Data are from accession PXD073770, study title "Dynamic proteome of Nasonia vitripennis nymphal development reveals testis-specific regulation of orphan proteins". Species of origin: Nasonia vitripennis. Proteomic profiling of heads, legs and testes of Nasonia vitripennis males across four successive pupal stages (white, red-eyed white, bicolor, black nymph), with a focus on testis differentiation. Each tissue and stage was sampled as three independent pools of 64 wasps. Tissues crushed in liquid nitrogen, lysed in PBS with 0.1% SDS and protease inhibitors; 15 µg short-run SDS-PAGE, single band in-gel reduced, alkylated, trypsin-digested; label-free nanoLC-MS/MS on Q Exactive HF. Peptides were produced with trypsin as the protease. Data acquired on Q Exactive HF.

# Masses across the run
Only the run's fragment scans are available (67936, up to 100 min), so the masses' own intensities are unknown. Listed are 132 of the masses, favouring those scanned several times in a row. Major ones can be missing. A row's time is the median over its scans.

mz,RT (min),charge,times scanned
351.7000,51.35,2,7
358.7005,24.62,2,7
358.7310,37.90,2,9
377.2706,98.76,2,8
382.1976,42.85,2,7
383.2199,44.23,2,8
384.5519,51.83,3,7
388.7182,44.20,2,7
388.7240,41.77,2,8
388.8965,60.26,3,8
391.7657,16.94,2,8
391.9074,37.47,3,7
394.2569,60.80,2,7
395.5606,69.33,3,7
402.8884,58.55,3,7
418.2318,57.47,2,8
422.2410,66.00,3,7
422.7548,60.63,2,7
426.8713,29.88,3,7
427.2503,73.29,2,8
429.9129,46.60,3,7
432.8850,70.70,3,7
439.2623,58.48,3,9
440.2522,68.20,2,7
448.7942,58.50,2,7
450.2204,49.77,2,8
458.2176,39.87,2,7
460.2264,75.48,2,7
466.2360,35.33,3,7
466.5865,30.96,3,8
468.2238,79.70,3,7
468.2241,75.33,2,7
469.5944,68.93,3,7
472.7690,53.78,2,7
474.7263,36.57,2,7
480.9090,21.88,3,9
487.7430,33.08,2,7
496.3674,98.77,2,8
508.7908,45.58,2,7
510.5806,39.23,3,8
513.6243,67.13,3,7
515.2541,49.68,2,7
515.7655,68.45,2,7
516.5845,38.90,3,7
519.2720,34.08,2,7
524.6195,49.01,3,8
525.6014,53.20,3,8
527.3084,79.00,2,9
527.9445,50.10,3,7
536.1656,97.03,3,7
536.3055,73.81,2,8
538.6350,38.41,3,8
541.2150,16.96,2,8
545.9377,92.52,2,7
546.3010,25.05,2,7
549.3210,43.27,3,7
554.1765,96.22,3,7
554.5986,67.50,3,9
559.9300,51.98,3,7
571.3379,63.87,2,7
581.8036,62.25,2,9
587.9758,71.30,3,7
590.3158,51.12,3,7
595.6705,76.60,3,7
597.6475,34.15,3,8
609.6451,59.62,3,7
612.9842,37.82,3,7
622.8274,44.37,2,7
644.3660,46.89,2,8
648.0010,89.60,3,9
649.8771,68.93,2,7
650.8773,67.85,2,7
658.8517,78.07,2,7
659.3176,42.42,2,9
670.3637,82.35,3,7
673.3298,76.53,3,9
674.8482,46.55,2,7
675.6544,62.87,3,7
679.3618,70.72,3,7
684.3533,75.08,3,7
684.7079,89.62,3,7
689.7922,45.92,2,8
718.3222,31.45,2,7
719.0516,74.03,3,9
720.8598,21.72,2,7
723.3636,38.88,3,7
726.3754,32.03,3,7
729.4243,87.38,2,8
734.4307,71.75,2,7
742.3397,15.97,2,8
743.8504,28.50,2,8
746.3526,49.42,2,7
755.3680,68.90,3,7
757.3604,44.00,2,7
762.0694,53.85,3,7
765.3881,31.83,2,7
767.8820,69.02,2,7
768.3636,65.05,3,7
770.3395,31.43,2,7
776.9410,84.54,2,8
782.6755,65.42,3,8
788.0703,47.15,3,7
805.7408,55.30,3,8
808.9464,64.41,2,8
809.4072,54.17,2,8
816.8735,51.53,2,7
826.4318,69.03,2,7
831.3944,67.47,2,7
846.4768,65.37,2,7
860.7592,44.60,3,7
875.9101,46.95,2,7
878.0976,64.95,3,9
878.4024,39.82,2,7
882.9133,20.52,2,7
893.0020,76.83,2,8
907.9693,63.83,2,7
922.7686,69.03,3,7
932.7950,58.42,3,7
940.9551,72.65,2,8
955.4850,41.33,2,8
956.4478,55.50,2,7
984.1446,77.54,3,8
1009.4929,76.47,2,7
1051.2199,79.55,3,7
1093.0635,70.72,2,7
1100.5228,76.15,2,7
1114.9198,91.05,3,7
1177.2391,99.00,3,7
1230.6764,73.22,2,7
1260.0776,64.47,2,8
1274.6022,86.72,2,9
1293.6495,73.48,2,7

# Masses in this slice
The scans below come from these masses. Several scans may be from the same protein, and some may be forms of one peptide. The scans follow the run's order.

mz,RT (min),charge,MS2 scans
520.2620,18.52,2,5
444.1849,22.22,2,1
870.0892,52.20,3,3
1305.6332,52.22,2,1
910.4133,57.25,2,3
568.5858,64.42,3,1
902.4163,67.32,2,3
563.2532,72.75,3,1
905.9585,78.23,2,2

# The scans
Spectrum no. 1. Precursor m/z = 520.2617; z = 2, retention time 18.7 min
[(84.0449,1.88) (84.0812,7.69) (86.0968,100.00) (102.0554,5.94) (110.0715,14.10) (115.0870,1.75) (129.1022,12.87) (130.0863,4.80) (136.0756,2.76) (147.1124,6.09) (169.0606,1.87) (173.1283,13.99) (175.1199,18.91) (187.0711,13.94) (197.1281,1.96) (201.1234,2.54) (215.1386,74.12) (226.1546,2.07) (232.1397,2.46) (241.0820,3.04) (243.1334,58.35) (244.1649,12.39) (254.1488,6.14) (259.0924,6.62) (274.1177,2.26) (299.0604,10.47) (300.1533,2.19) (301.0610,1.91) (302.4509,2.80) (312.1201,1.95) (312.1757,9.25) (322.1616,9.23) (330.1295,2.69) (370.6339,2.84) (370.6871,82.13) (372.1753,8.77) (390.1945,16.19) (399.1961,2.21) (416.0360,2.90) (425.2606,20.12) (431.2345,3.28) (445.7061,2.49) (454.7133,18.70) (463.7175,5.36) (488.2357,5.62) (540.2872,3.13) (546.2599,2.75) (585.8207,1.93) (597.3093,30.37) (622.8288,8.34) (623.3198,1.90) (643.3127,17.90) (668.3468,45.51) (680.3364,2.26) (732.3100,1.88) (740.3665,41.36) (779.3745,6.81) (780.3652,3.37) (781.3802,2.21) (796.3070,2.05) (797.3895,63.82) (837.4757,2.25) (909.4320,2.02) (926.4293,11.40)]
Fragment annotation: 175.1199 y1, 312.1757 y2, 425.2606 y3, 540.2872 y4, 597.3093 y5, 668.3468 y6, 797.3895 y7, 399.1961 y7++, 926.4293 y8, 463.7175 y8++, 243.1334 b2, 372.1753 b3, 779.3745 y7-H2O, 780.3652 y7-NH3, 390.1945 y7-H2O++, 454.7133 y8-H2O++, 215.1386 a2, 241.0820 EE-H2O internal, 259.0924 EE internal, 312.1201 EEA-H2O internal, 330.1295 EEA internal, 84.0449 Imm-E-H2O, 86.0968 Imm-L/I, 102.0554 Imm-E, 110.0715 Imm-H
Top candidate: LEEAGDLHR, near certain, 99%
From: Spectrin beta chain (A0A7M7QK87)
Probable second peptide in the scan: EGIPPDQQR, charge 2, m/z 520.26; its peaks: 187.0711 b2, 300.1533 b3, 431.2345 y3, 546.2599 y4, 643.3127 y5, 740.3665 y6

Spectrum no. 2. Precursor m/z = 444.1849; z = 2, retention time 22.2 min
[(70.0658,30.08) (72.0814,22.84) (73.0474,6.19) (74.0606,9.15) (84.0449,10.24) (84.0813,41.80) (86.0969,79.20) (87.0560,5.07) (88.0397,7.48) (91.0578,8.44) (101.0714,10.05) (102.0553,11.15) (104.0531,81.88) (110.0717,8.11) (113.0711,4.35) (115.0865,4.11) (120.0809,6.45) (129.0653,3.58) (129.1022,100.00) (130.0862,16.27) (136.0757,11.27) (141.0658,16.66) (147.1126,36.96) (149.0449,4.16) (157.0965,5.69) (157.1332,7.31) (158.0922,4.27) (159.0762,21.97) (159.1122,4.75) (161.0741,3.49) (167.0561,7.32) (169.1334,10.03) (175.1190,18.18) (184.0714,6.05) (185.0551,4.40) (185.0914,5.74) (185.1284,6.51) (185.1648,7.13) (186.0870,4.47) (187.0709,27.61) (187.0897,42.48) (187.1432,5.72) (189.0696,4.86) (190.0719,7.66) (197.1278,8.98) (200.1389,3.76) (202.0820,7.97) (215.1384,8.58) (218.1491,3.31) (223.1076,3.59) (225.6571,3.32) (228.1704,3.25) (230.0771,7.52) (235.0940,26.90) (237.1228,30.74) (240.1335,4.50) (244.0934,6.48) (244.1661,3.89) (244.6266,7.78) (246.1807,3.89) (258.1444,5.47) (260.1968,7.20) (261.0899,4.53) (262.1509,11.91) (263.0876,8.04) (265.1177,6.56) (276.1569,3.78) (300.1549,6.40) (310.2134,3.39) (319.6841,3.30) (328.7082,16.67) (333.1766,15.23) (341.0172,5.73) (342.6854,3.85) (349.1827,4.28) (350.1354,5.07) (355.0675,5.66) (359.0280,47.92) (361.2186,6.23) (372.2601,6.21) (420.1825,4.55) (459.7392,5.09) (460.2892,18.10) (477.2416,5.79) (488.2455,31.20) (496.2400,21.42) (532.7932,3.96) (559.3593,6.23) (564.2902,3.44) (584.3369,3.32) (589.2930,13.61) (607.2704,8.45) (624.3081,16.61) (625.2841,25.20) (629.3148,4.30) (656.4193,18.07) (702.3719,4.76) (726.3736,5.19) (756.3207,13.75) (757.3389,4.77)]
Fragment annotation: 147.1126 y1, 276.1569 y2, 333.1766 y3, 496.2400 y4, 625.2841 y5, 756.3207 y6, 263.0876 b2, 129.1022 y1-H2O, 130.0862 y1-NH3, 258.1444 y2-H2O, 607.2704 y5-H2O, 235.0940 a2, 350.1354 EYG internal, 84.0449 Imm-E-H2O, 84.0813 Imm-K-NH3, 102.0553 Imm-E, 104.0531 Imm-M, 136.0757 Imm-Y
Top candidate: MMEYGEK, near certain, 99%
From: Spectrin beta chain (A0A7M7QK87)

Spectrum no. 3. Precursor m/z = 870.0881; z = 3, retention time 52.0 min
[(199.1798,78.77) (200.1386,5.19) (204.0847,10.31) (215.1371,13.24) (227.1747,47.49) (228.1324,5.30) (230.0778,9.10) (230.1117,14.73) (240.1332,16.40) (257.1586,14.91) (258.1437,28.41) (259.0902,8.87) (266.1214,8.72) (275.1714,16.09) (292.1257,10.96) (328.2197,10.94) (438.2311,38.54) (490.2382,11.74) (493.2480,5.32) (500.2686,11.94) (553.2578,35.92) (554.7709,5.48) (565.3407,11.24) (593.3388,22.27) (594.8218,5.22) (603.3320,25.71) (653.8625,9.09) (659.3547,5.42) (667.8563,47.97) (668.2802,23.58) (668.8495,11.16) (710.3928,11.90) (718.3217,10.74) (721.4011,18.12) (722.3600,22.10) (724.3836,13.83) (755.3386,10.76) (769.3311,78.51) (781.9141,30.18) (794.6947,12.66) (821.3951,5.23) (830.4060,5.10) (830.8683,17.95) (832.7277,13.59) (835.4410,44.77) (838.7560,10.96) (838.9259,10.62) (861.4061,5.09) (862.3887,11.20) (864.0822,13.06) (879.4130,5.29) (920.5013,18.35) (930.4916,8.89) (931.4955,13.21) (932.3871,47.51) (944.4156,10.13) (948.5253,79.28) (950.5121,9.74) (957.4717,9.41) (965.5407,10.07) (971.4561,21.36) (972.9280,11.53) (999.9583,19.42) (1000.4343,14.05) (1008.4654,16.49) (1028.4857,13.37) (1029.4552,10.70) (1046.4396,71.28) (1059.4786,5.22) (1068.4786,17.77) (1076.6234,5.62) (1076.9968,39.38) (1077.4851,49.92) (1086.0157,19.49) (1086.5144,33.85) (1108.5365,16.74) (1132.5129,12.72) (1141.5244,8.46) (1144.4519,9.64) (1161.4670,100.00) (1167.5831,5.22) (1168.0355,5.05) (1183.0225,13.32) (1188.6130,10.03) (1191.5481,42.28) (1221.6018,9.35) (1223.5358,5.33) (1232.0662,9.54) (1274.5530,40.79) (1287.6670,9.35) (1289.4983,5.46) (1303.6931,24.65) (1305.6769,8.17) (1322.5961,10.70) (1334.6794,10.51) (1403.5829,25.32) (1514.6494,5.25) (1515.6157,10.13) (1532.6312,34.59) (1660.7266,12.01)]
Fragment annotation: 275.1714 y2, 438.2311 y3, 553.2578 y4, 668.2802 y5, 769.3311 y6, 932.3871 y7, 1046.4396 y8, 1161.4670 y9, 1274.5530 y10, 1403.5829 y11, 1532.6312 y12, 1660.7266 y13, 830.8683 y13++, 944.4156 y15++, 1008.4654 y16++, 1076.9968 y17++, 1191.5481 y19++, 794.6947 y19+++, 227.1747 b2, 328.2197 b3, 593.3388 b5, 721.4011 b6, 835.4410 b7, 948.5253 b8, 1076.6234 b9, 603.3320 b10++, 667.8563 b11++, 781.9141 b13++, 838.9259 b14++, 1028.4857 b17++, 1086.0157 b18++, 257.1586 y2-H2O, 258.1437 y2-NH3, 1144.4519 y9-NH3, 1514.6494 y12-H2O, 1515.6157 y12-NH3, 999.9583 y16-NH3++, 1068.4786 y17-NH3++, 1132.5129 y18-NH3++, 1183.0225 y19-NH3++, 931.4955 b8-NH3, 594.8218 b10-NH3++, 659.3547 b11-NH3++, 830.4060 b14-NH3++, 1077.4851 b18-NH3++, 199.1798 a2, 565.3407 a5, 864.0822 precursor-H2O+++, 200.1386 NI-CO internal, 215.1371 LT internal, 228.1324 NI internal, 230.0778 DN internal, 230.1117 TQ internal, 259.0902 EE internal, 292.1257 YQ internal, 493.2480 HQNI internal, 500.2686 IKEE internal, 1086.5144 b18++ iso1
Top candidate: LLTQHQNIKEEIDNYTDDYQK, near certain, 99%
From: Spectrin beta chain (A0A7M7QK87)

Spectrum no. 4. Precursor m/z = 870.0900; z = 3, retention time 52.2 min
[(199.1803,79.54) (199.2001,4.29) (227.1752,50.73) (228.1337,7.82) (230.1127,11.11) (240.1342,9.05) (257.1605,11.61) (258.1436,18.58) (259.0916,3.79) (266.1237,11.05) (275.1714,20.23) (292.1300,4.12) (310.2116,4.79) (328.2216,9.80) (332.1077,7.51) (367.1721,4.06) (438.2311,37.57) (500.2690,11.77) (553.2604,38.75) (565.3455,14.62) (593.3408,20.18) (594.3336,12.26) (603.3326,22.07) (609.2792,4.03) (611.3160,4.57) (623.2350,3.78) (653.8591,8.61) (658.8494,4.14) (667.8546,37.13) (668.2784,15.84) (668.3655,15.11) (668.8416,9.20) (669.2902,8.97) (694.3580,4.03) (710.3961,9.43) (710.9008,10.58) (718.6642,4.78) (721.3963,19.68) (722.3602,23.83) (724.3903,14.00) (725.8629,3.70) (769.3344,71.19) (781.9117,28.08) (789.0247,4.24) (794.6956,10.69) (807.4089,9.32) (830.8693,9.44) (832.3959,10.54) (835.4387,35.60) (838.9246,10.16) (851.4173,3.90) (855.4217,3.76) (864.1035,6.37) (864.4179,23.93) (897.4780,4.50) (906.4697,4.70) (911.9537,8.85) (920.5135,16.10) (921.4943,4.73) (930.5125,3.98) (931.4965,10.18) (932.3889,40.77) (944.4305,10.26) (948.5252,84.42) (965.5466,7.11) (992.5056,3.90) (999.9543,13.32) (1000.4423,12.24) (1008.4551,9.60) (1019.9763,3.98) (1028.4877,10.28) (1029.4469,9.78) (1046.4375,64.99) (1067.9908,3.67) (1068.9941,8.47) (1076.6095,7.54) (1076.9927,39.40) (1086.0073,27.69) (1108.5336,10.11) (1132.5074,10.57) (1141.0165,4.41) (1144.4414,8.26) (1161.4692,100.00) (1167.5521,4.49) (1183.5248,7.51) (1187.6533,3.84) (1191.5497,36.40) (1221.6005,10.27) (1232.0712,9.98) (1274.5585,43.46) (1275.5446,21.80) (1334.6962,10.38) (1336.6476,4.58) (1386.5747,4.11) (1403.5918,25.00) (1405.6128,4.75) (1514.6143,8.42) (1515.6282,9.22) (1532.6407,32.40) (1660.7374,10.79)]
Same precursor as scan 3 and at about the same time. The peaks in common include that scan's y12, y13, y13++, y15++, y16++, y17++, y19++ and y19+++.
Fragment annotation: 275.1714 y2, 438.2311 y3, 553.2604 y4, 668.2784 y5, 769.3344 y6, 932.3889 y7, 1046.4375 y8, 1161.4692 y9, 1274.5585 y10, 1403.5918 y11, 1532.6407 y12, 1660.7374 y13, 830.8693 y13++, 944.4305 y15++, 1008.4551 y16++, 1076.9927 y17++, 1141.0165 y18++, 1191.5497 y19++, 794.6956 y19+++, 832.3959 y20+++, 227.1752 b2, 328.2216 b3, 593.3408 b5, 721.3963 b6, 835.4387 b7, 948.5252 b8, 1076.6095 b9, 603.3326 b10++, 1334.6962 b11, 667.8546 b11++, 724.3903 b12++, 781.9117 b13++, 838.9246 b14++, 1028.4877 b17++, 1086.0073 b18++, 1167.5521 b19++, 257.1605 y2-H2O, 258.1436 y2-NH3, 1144.4414 y9-NH3, 1386.5747 y11-NH3, 1514.6143 y12-H2O, 1515.6282 y12-NH3, 999.9543 y16-NH3++, 1067.9908 y17-H2O++, 1132.5074 y18-NH3++, 310.2116 b3-H2O, 930.5125 b8-H2O, 931.4965 b8-NH3, 1187.6533 b10-H2O, 594.3336 b10-H2O++, 658.8494 b11-H2O++, 911.9537 b15-NH3++, 1019.9763 b17-NH3++, 199.1803 a2, 565.3455 a5, 864.4179 precursor-NH3+++, 228.1337 NI internal, 230.1127 TQ internal, 259.0916 EE internal, 266.1237 QH internal, 292.1300 YQ internal, 332.1077 TDD internal, 367.1721 TQH internal, 500.2690 IKEE internal
Top candidate: LLTQHQNIKEEIDNYTDDYQK, near certain, 99%
From: Spectrin beta chain (A0A7M7QK87)

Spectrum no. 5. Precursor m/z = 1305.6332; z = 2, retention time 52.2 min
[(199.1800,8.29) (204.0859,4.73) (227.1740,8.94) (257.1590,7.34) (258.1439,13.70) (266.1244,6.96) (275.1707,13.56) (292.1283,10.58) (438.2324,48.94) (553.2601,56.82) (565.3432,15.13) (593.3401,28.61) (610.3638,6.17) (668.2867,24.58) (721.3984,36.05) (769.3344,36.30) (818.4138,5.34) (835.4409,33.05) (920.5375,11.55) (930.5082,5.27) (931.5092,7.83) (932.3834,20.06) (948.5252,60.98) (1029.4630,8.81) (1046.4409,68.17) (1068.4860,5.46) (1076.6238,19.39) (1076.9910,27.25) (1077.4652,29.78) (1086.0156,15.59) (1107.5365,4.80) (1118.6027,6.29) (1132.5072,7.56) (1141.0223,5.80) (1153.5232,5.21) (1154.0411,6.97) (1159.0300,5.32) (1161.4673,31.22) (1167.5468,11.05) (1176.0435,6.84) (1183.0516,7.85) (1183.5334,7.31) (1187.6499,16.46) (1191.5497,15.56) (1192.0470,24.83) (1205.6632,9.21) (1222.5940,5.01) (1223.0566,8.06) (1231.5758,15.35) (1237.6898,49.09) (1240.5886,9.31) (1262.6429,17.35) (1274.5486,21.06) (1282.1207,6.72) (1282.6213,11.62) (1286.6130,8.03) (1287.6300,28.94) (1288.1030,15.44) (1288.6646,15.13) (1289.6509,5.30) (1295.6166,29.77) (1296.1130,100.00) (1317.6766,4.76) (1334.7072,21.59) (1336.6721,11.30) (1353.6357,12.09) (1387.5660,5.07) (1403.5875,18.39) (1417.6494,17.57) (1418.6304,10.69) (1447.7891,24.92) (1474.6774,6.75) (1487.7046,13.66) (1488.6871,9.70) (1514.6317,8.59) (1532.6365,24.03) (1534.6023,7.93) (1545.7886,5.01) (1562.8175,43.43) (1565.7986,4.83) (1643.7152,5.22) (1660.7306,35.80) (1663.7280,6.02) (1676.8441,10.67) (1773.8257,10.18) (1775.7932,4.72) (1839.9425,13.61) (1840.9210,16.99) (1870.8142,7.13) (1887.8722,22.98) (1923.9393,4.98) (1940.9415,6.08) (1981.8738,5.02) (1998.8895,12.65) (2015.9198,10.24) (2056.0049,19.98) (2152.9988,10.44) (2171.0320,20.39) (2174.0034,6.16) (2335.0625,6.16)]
Fragment annotation: 275.1707 y2, 438.2324 y3, 553.2601 y4, 668.2867 y5, 769.3344 y6, 1046.4409 y8, 1161.4673 y9, 1274.5486 y10, 1403.5875 y11, 1532.6365 y12, 1660.7306 y13, 1773.8257 y14, 1887.8722 y15, 2015.9198 y16, 1076.9910 y17++, 1141.0223 y18++, 1191.5497 y19++, 227.1740 b2, 593.3401 b5, 721.3984 b6, 835.4409 b7, 948.5252 b8, 1076.6238 b9, 1205.6632 b10, 1334.7072 b11, 1447.7891 b12, 1562.8175 b13, 1676.8441 b14, 2056.0049 b17, 2171.0320 b18, 1086.0156 b18++, 1167.5468 b19++, 1231.5758 b20++, 257.1590 y2-H2O, 258.1439 y2-NH3, 1514.6317 y12-H2O, 1643.7152 y13-NH3, 1998.8895 y16-NH3, 1068.4860 y17-NH3++, 1132.5072 y18-NH3++, 818.4138 b7-NH3, 930.5082 b8-H2O, 1187.6499 b10-H2O, 1317.6766 b11-NH3, 1545.7886 b13-NH3, 1923.9393 b16-NH3, 1159.0300 b19-NH3++, 1223.0566 b20-NH3++, 199.1800 a2, 565.3432 a5, 1295.6166 precursor-H2O++, 1296.1130 precursor-NH3++, 266.1244 QH internal, 292.1283 YQ internal, 931.5092 b8-H2O iso1, 1192.0470 y19++ iso1
Top candidate: LLTQHQNIKEEIDNYTDDYQK at M+2, near certain, 99%
From: Spectrin beta chain (A0A7M7QK87)

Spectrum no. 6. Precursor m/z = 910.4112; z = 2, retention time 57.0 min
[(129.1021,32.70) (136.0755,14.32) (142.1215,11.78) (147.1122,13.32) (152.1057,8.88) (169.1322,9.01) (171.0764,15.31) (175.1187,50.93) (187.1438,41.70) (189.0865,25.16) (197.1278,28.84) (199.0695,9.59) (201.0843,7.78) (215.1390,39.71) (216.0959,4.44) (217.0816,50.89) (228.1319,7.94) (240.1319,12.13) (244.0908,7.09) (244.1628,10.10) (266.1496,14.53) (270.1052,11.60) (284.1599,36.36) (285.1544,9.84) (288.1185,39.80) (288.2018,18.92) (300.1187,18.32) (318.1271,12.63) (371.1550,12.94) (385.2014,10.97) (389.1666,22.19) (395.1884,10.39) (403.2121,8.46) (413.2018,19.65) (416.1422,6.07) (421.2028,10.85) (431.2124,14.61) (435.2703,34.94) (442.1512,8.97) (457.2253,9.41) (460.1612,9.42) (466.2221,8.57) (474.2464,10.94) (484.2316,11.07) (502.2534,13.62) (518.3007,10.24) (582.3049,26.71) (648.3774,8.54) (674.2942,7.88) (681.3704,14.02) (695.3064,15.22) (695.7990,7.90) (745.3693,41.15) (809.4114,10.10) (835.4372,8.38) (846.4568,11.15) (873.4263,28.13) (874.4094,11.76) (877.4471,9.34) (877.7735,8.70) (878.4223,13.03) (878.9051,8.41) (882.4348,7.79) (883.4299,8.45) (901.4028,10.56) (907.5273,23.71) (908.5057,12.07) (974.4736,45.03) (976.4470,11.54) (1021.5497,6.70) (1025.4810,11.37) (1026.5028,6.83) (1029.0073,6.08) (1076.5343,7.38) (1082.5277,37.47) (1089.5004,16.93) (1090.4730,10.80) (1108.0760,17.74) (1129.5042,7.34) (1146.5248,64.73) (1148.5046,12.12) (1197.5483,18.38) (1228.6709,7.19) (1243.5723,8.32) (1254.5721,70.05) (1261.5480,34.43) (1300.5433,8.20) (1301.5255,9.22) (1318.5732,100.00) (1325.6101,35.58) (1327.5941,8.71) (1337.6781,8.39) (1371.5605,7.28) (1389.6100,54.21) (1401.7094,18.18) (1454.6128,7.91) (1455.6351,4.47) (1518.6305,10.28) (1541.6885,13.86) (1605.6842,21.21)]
Fragment annotation: 175.1187 y1, 288.2018 y2, 435.2703 y3, 582.3049 y4, 745.3693 y5, 873.4263 y6, 974.4736 y7, 1089.5004 y8, 1146.5248 y9, 1261.5480 y10, 1318.5732 y11, 1389.6100 y12, 695.3064 y12++, 1605.6842 y14, 215.1390 b2, 431.2124 b4, 502.2534 b5, 674.2942 b7, 681.3704 y5-CH4SO, 1082.5277 y9-CH4SO, 1129.5042 y9-NH3, 1197.5483 y10-CH4SO, 1254.5721 y11-CH4SO, 1325.6101 y12-CH4SO, 1541.6885 y14-CH4SO, 197.1278 b2-H2O, 284.1599 b3-H2O, 413.2018 b4-H2O, 187.1438 a2, 901.4028 precursor-H2O++, 171.0764 TS-H2O internal, 189.0865 TS internal, 199.0695 SE-H2O internal, 201.0843 EA internal, 217.0816 SE internal, 244.0908 AGD internal, 270.1052 SEA-H2O internal, 288.1185 SEA internal, 300.1187 TSE-H2O internal, 318.1271 TSE internal, 389.1666 TSEA internal, 136.0755 Imm-Y
Top candidate: LTSEAGDGDTQYM(ox)FLR, near certain, 99%
From: Spectrin beta chain (A0A7M7QK87)

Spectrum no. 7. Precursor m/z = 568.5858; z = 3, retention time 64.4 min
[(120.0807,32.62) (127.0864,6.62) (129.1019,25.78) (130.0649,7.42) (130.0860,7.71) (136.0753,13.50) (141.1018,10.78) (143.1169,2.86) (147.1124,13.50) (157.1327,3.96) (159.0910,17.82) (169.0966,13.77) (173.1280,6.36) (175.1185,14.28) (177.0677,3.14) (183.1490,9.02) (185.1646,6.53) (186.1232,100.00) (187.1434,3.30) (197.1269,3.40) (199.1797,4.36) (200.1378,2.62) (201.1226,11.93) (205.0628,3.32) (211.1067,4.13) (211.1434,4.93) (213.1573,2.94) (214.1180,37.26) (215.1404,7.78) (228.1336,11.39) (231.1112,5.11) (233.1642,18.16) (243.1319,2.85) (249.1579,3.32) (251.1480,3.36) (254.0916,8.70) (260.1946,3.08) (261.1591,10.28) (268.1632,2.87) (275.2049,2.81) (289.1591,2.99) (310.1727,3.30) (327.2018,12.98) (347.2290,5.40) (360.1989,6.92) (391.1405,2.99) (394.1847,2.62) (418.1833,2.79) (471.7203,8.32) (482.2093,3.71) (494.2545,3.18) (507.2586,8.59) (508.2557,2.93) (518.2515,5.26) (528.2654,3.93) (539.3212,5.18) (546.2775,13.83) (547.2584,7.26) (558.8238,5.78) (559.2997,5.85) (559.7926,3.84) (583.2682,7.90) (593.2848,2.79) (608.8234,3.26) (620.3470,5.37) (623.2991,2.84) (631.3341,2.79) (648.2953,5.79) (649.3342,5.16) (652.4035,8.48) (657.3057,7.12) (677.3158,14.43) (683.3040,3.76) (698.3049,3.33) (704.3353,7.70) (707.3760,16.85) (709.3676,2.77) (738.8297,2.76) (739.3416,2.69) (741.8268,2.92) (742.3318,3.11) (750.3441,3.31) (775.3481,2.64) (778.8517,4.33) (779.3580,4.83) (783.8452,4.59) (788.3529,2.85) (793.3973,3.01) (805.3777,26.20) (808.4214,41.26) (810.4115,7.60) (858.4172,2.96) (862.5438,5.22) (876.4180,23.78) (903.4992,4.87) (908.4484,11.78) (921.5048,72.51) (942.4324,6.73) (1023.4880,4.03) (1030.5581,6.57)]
Fragment annotation: 175.1185 y1, 289.1591 y2, 360.1989 y3, 546.2775 y4, 677.3158 y5, 805.3777 y6, 942.4324 y7, 471.7203 y7++, 528.2654 y8++, 657.3057 y10++, 750.3441 y11++, 778.8517 y12++, 205.0628 b2, 391.1405 b3, 788.3529 y6-NH3, 648.2953 y10-H2O++, 741.8268 y11-NH3++, 177.0677 a2, 159.0910 Imm-W, 742.3318 y11-NH3++ iso1, 779.3580 y12++ iso1
Top candidate: M(ox)GWEELHQMWANR, near certain, 99%
From: Spectrin beta chain (A0A7M7QK87)
Probable second peptide in the scan: NVLTSLC(cam)SLK, charge 2, m/z 567.81; its peaks: 147.1124 y1, 214.1180 b2, 260.1946 y2, 327.2018 b3, 347.2290 y3, 507.2586 y4, 707.3760 y6, 808.4214 y7, 921.5048 y8

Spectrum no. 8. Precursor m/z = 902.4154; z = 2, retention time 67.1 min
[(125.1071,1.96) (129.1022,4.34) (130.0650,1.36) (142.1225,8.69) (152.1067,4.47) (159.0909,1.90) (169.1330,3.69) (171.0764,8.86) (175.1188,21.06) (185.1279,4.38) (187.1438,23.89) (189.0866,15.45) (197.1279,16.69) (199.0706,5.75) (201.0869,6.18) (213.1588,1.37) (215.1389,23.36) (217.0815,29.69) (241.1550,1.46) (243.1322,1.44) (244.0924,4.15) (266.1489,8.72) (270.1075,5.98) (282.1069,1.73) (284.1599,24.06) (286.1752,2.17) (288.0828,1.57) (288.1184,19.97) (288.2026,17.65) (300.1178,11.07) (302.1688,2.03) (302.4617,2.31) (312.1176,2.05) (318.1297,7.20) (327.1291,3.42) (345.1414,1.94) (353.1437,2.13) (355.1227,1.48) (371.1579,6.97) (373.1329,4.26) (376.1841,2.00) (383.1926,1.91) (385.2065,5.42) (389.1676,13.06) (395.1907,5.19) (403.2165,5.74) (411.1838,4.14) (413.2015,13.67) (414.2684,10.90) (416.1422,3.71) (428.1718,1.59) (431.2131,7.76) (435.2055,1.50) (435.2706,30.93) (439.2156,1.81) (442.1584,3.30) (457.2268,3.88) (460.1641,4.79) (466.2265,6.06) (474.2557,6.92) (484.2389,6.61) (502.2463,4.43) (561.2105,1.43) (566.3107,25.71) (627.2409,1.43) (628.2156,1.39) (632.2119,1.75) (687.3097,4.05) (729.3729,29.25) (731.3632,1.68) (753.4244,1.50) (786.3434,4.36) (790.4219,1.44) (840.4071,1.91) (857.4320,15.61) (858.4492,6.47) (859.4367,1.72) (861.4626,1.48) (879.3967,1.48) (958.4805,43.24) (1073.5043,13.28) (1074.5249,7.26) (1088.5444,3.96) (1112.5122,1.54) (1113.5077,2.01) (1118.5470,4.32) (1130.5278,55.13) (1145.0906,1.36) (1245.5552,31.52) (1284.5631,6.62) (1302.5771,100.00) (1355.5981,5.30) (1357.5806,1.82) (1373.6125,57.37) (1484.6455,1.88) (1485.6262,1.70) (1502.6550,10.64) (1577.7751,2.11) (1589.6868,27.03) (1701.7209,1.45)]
Relative to scan 6, this peptide measures about 15.99 Da lighter. The peaks in common include scan 6's b2, b4, b5, y1, y2 and y3. Shifted by that mass: scan 6's y4 to 566.3107, y5 to 729.3729, y6 to 857.4320, y7 to 958.4805, y8 to 1073.5043.
Fragment annotation: 175.1188 y1, 288.2026 y2, 435.2706 y3, 566.3107 y4, 729.3729 y5, 857.4320 y6, 958.4805 y7, 1073.5043 y8, 1130.5278 y9, 1245.5552 y10, 1302.5771 y11, 1373.6125 y12, 687.3097 y12++, 1502.6550 y13, 1589.6868 y14, 215.1389 b2, 302.1688 b3, 431.2131 b4, 502.2463 b5, 840.4071 y6-NH3, 1112.5122 y9-H2O, 1113.5077 y9-NH3, 1284.5631 y11-H2O, 1355.5981 y12-H2O, 1484.6455 y13-H2O, 1485.6262 y13-NH3, 786.3434 y14-H2O++, 197.1279 b2-H2O, 284.1599 b3-H2O, 413.2015 b4-H2O, 484.2389 b5-H2O, 187.1438 a2, 403.2165 a4, 474.2557 a5, 171.0764 TS-H2O internal, 189.0866 TS internal, 199.0706 SE-H2O internal, 201.0869 EA internal, 217.0815 SE internal, 244.0924 AGD internal, 270.1075 SEA-H2O internal, 288.0828 DGD internal, 288.1184 SEA internal, 300.1178 TSE-H2O internal, 318.1297 TSE internal, 327.1291 DTQ-H2O internal, 345.1414 DTQ internal, 373.1329 EAGD internal, 389.1676 TSEA internal
Top candidate: LTSEAGDGDTQYMFLR, near certain, 99%
From: Spectrin beta chain (A0A7M7QK87)

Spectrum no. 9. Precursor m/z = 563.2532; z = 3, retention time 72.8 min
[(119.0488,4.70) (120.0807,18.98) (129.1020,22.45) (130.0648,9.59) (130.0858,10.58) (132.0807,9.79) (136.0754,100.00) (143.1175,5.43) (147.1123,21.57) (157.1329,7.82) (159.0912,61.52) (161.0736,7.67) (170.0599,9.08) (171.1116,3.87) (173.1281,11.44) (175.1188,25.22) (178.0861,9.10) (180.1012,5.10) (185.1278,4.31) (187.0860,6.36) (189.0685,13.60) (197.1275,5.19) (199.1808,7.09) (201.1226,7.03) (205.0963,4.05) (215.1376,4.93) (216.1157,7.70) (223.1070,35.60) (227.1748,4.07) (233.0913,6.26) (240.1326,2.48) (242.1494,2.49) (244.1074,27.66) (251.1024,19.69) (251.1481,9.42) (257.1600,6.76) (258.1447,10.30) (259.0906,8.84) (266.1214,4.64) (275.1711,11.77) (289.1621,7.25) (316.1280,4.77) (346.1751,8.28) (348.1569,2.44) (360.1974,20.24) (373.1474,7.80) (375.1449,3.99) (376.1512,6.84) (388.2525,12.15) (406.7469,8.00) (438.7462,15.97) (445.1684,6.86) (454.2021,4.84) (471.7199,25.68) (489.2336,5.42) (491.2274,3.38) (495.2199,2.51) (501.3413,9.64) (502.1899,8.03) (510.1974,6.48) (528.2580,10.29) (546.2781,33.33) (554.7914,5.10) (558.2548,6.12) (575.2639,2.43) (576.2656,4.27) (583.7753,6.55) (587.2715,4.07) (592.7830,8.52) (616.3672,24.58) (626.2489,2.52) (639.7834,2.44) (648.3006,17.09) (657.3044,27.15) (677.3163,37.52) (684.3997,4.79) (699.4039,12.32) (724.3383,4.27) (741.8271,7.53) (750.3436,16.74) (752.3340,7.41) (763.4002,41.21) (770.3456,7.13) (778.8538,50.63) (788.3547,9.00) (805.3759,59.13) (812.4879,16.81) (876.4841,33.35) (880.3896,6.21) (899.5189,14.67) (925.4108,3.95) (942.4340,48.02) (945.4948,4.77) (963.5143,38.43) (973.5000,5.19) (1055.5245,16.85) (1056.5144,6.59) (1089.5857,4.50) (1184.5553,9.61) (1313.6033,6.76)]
Compared with scan 7, this peptide measures about 16.00 Da lighter. Shared peaks include scan 7's y5, y6, y7, y7++, y8++, y10++, y11++ and y12++. Moved by the same mass: scan 7's b2 to 189.0685, b3 to 375.1449.
Fragment annotation: 175.1188 y1, 289.1621 y2, 360.1974 y3, 546.2781 y4, 677.3163 y5, 805.3759 y6, 942.4340 y7, 471.7199 y7++, 1055.5245 y8, 528.2580 y8++, 1184.5553 y9, 592.7830 y9++, 1313.6033 y10, 657.3044 y10++, 750.3436 y11++, 778.8538 y12++, 189.0685 b2, 375.1449 b3, 788.3547 y6-NH3, 925.4108 y7-NH3, 583.7753 y9-H2O++, 648.3006 y10-H2O++, 741.8271 y11-NH3++, 770.3456 y12-NH3++, 161.0736 a2, 373.1474 GWE internal, 445.1684 WEE internal, 502.1899 GWEE internal, 558.2548 WEEL internal, 159.0912 Imm-W
Top candidate: MGWEELHQMWANR, near certain, 99%
From: Spectrin beta chain (A0A7M7QK87)

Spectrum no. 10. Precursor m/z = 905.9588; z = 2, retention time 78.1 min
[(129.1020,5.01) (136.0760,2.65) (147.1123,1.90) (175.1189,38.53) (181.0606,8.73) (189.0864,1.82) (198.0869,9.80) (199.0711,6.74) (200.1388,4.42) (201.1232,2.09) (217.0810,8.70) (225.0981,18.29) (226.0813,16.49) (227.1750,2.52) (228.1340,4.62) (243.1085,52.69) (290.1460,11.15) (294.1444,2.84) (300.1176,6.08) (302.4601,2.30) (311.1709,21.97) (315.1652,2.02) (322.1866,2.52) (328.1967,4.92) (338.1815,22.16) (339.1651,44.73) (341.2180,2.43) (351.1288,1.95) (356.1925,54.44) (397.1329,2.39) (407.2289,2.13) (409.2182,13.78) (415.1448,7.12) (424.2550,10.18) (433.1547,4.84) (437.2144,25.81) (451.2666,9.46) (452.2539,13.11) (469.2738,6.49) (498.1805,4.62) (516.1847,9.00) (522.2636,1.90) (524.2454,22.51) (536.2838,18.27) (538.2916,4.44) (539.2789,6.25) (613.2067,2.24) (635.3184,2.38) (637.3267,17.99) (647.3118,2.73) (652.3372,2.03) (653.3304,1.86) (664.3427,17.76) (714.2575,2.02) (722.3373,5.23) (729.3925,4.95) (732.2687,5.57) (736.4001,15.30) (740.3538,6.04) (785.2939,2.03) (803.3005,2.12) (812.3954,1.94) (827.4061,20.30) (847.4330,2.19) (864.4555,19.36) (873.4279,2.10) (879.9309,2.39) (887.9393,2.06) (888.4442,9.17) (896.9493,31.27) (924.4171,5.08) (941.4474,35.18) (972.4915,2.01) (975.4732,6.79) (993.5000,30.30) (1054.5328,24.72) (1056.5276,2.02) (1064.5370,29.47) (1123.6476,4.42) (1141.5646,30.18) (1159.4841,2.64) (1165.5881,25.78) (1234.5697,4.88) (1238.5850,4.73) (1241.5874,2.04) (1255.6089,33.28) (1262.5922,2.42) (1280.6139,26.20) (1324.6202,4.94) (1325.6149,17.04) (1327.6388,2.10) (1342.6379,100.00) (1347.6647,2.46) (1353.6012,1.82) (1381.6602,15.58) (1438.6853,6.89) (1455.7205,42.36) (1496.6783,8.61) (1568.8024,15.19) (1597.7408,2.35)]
Fragment annotation: 175.1189 y1, 290.1460 y2, 437.2144 y3, 536.2838 y4, 664.3427 y5, 827.4061 y6, 941.4474 y7, 1054.5328 y8, 1141.5646 y9, 1255.6089 y10, 1342.6379 y11, 1455.7205 y12, 1568.8024 y13, 243.1085 b2, 356.1925 b3, 469.2738 b4, 647.3118 y5-NH3, 924.4171 y7-NH3, 1238.5850 y10-NH3, 1324.6202 y11-H2O, 1325.6149 y11-NH3, 1438.6853 y12-NH3, 225.0981 b2-H2O, 226.0813 b2-NH3, 338.1815 b3-H2O, 339.1651 b3-NH3, 451.2666 b4-H2O, 452.2539 b4-NH3, 539.2789 b5-NH3, 652.3372 b6-H2O, 653.3304 b6-NH3, 740.3538 b7-NH3, 328.1967 a3, 896.9493 precursor-H2O++, 200.1388 NL-CO internal, 201.1232 LS internal, 227.1750 LL internal, 228.1340 NL internal, 315.1652 LSN internal, 341.2180 NLL internal, 136.0760 Imm-Y
Top candidate: QNLLSNSLNYQVFDR, near certain, 99%
From: Spectrin beta chain (A0A7M7QK87)

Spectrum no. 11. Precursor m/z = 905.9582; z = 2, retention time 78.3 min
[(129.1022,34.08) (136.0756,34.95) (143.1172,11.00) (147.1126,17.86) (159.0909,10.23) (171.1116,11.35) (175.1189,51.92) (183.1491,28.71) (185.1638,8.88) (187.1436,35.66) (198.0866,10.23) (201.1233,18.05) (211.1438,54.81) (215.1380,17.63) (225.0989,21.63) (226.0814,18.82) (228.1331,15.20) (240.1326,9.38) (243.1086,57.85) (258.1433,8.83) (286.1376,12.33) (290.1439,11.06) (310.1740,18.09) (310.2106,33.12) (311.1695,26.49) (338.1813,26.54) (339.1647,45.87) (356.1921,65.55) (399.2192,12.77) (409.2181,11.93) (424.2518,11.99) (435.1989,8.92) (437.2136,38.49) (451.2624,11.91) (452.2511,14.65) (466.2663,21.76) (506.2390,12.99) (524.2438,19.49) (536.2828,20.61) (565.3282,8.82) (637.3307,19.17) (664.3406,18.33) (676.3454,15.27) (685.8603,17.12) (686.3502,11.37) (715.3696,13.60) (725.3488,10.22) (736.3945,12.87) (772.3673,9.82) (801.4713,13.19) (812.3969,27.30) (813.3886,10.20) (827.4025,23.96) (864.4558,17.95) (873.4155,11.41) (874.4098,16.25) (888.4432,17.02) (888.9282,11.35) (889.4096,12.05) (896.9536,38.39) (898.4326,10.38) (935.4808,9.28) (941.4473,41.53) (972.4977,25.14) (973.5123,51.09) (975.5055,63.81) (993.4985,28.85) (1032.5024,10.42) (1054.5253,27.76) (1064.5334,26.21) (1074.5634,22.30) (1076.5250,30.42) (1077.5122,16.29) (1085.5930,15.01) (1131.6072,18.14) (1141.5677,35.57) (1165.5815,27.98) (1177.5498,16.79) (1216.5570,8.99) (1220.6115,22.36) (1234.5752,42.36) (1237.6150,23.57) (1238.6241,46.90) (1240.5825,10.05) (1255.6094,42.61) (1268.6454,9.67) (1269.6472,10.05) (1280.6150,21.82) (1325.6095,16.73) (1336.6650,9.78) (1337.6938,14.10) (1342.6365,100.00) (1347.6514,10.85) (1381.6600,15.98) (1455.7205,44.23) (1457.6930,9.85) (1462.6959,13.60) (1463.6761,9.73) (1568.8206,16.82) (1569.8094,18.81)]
The same precursor as scan 10 and at about the same time. Recurring here: that scan's y5, y6, y7, y8, y9, y10, y11 and y12.
Fragment annotation: 175.1189 y1, 290.1439 y2, 437.2136 y3, 536.2828 y4, 664.3406 y5, 827.4025 y6, 941.4473 y7, 1054.5253 y8, 1141.5677 y9, 1255.6094 y10, 1342.6365 y11, 1455.7205 y12, 243.1086 b2, 356.1921 b3, 1325.6095 y11-NH3, 225.0989 b2-H2O, 226.0814 b2-NH3, 338.1813 b3-H2O, 339.1647 b3-NH3, 451.2624 b4-H2O, 452.2511 b4-NH3, 896.9536 precursor-H2O++, 136.0756 Imm-Y
Top candidate: QNLLSNSLNYQVFDR, near certain, 99%
From: Spectrin beta chain (A0A7M7QK87)

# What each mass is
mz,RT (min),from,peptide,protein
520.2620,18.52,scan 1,LEEAGDLHR,Spectrin beta chain (A0A7M7QK87)
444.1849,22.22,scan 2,MMEYGEK,Spectrin beta chain (A0A7M7QK87)
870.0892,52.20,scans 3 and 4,LLTQHQNIKEEIDNYTDDYQK,Spectrin beta chain (A0A7M7QK87)
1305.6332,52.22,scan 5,LLTQHQNIKEEIDNYTDDYQK at M+2,Spectrin beta chain (A0A7M7QK87)
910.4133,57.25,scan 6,LTSEAGDGDTQYM(ox)FLR,Spectrin beta chain (A0A7M7QK87)
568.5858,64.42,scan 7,M(ox)GWEELHQMWANR,Spectrin beta chain (A0A7M7QK87)
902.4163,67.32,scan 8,LTSEAGDGDTQYMFLR,Spectrin beta chain (A0A7M7QK87)
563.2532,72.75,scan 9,MGWEELHQMWANR,Spectrin beta chain (A0A7M7QK87)
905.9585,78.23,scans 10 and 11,QNLLSNSLNYQVFDR,Spectrin beta chain (A0A7M7QK87)

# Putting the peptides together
- Scans 1, 2, 3, 4, 5, 6, 7, 8, 9, 10 and 11: 6 peptides of Spectrin beta chain (A0A7M7QK87). These scans cover residues 1054-1062, 1096-1139 and 1147-1174 of its 2313 residues.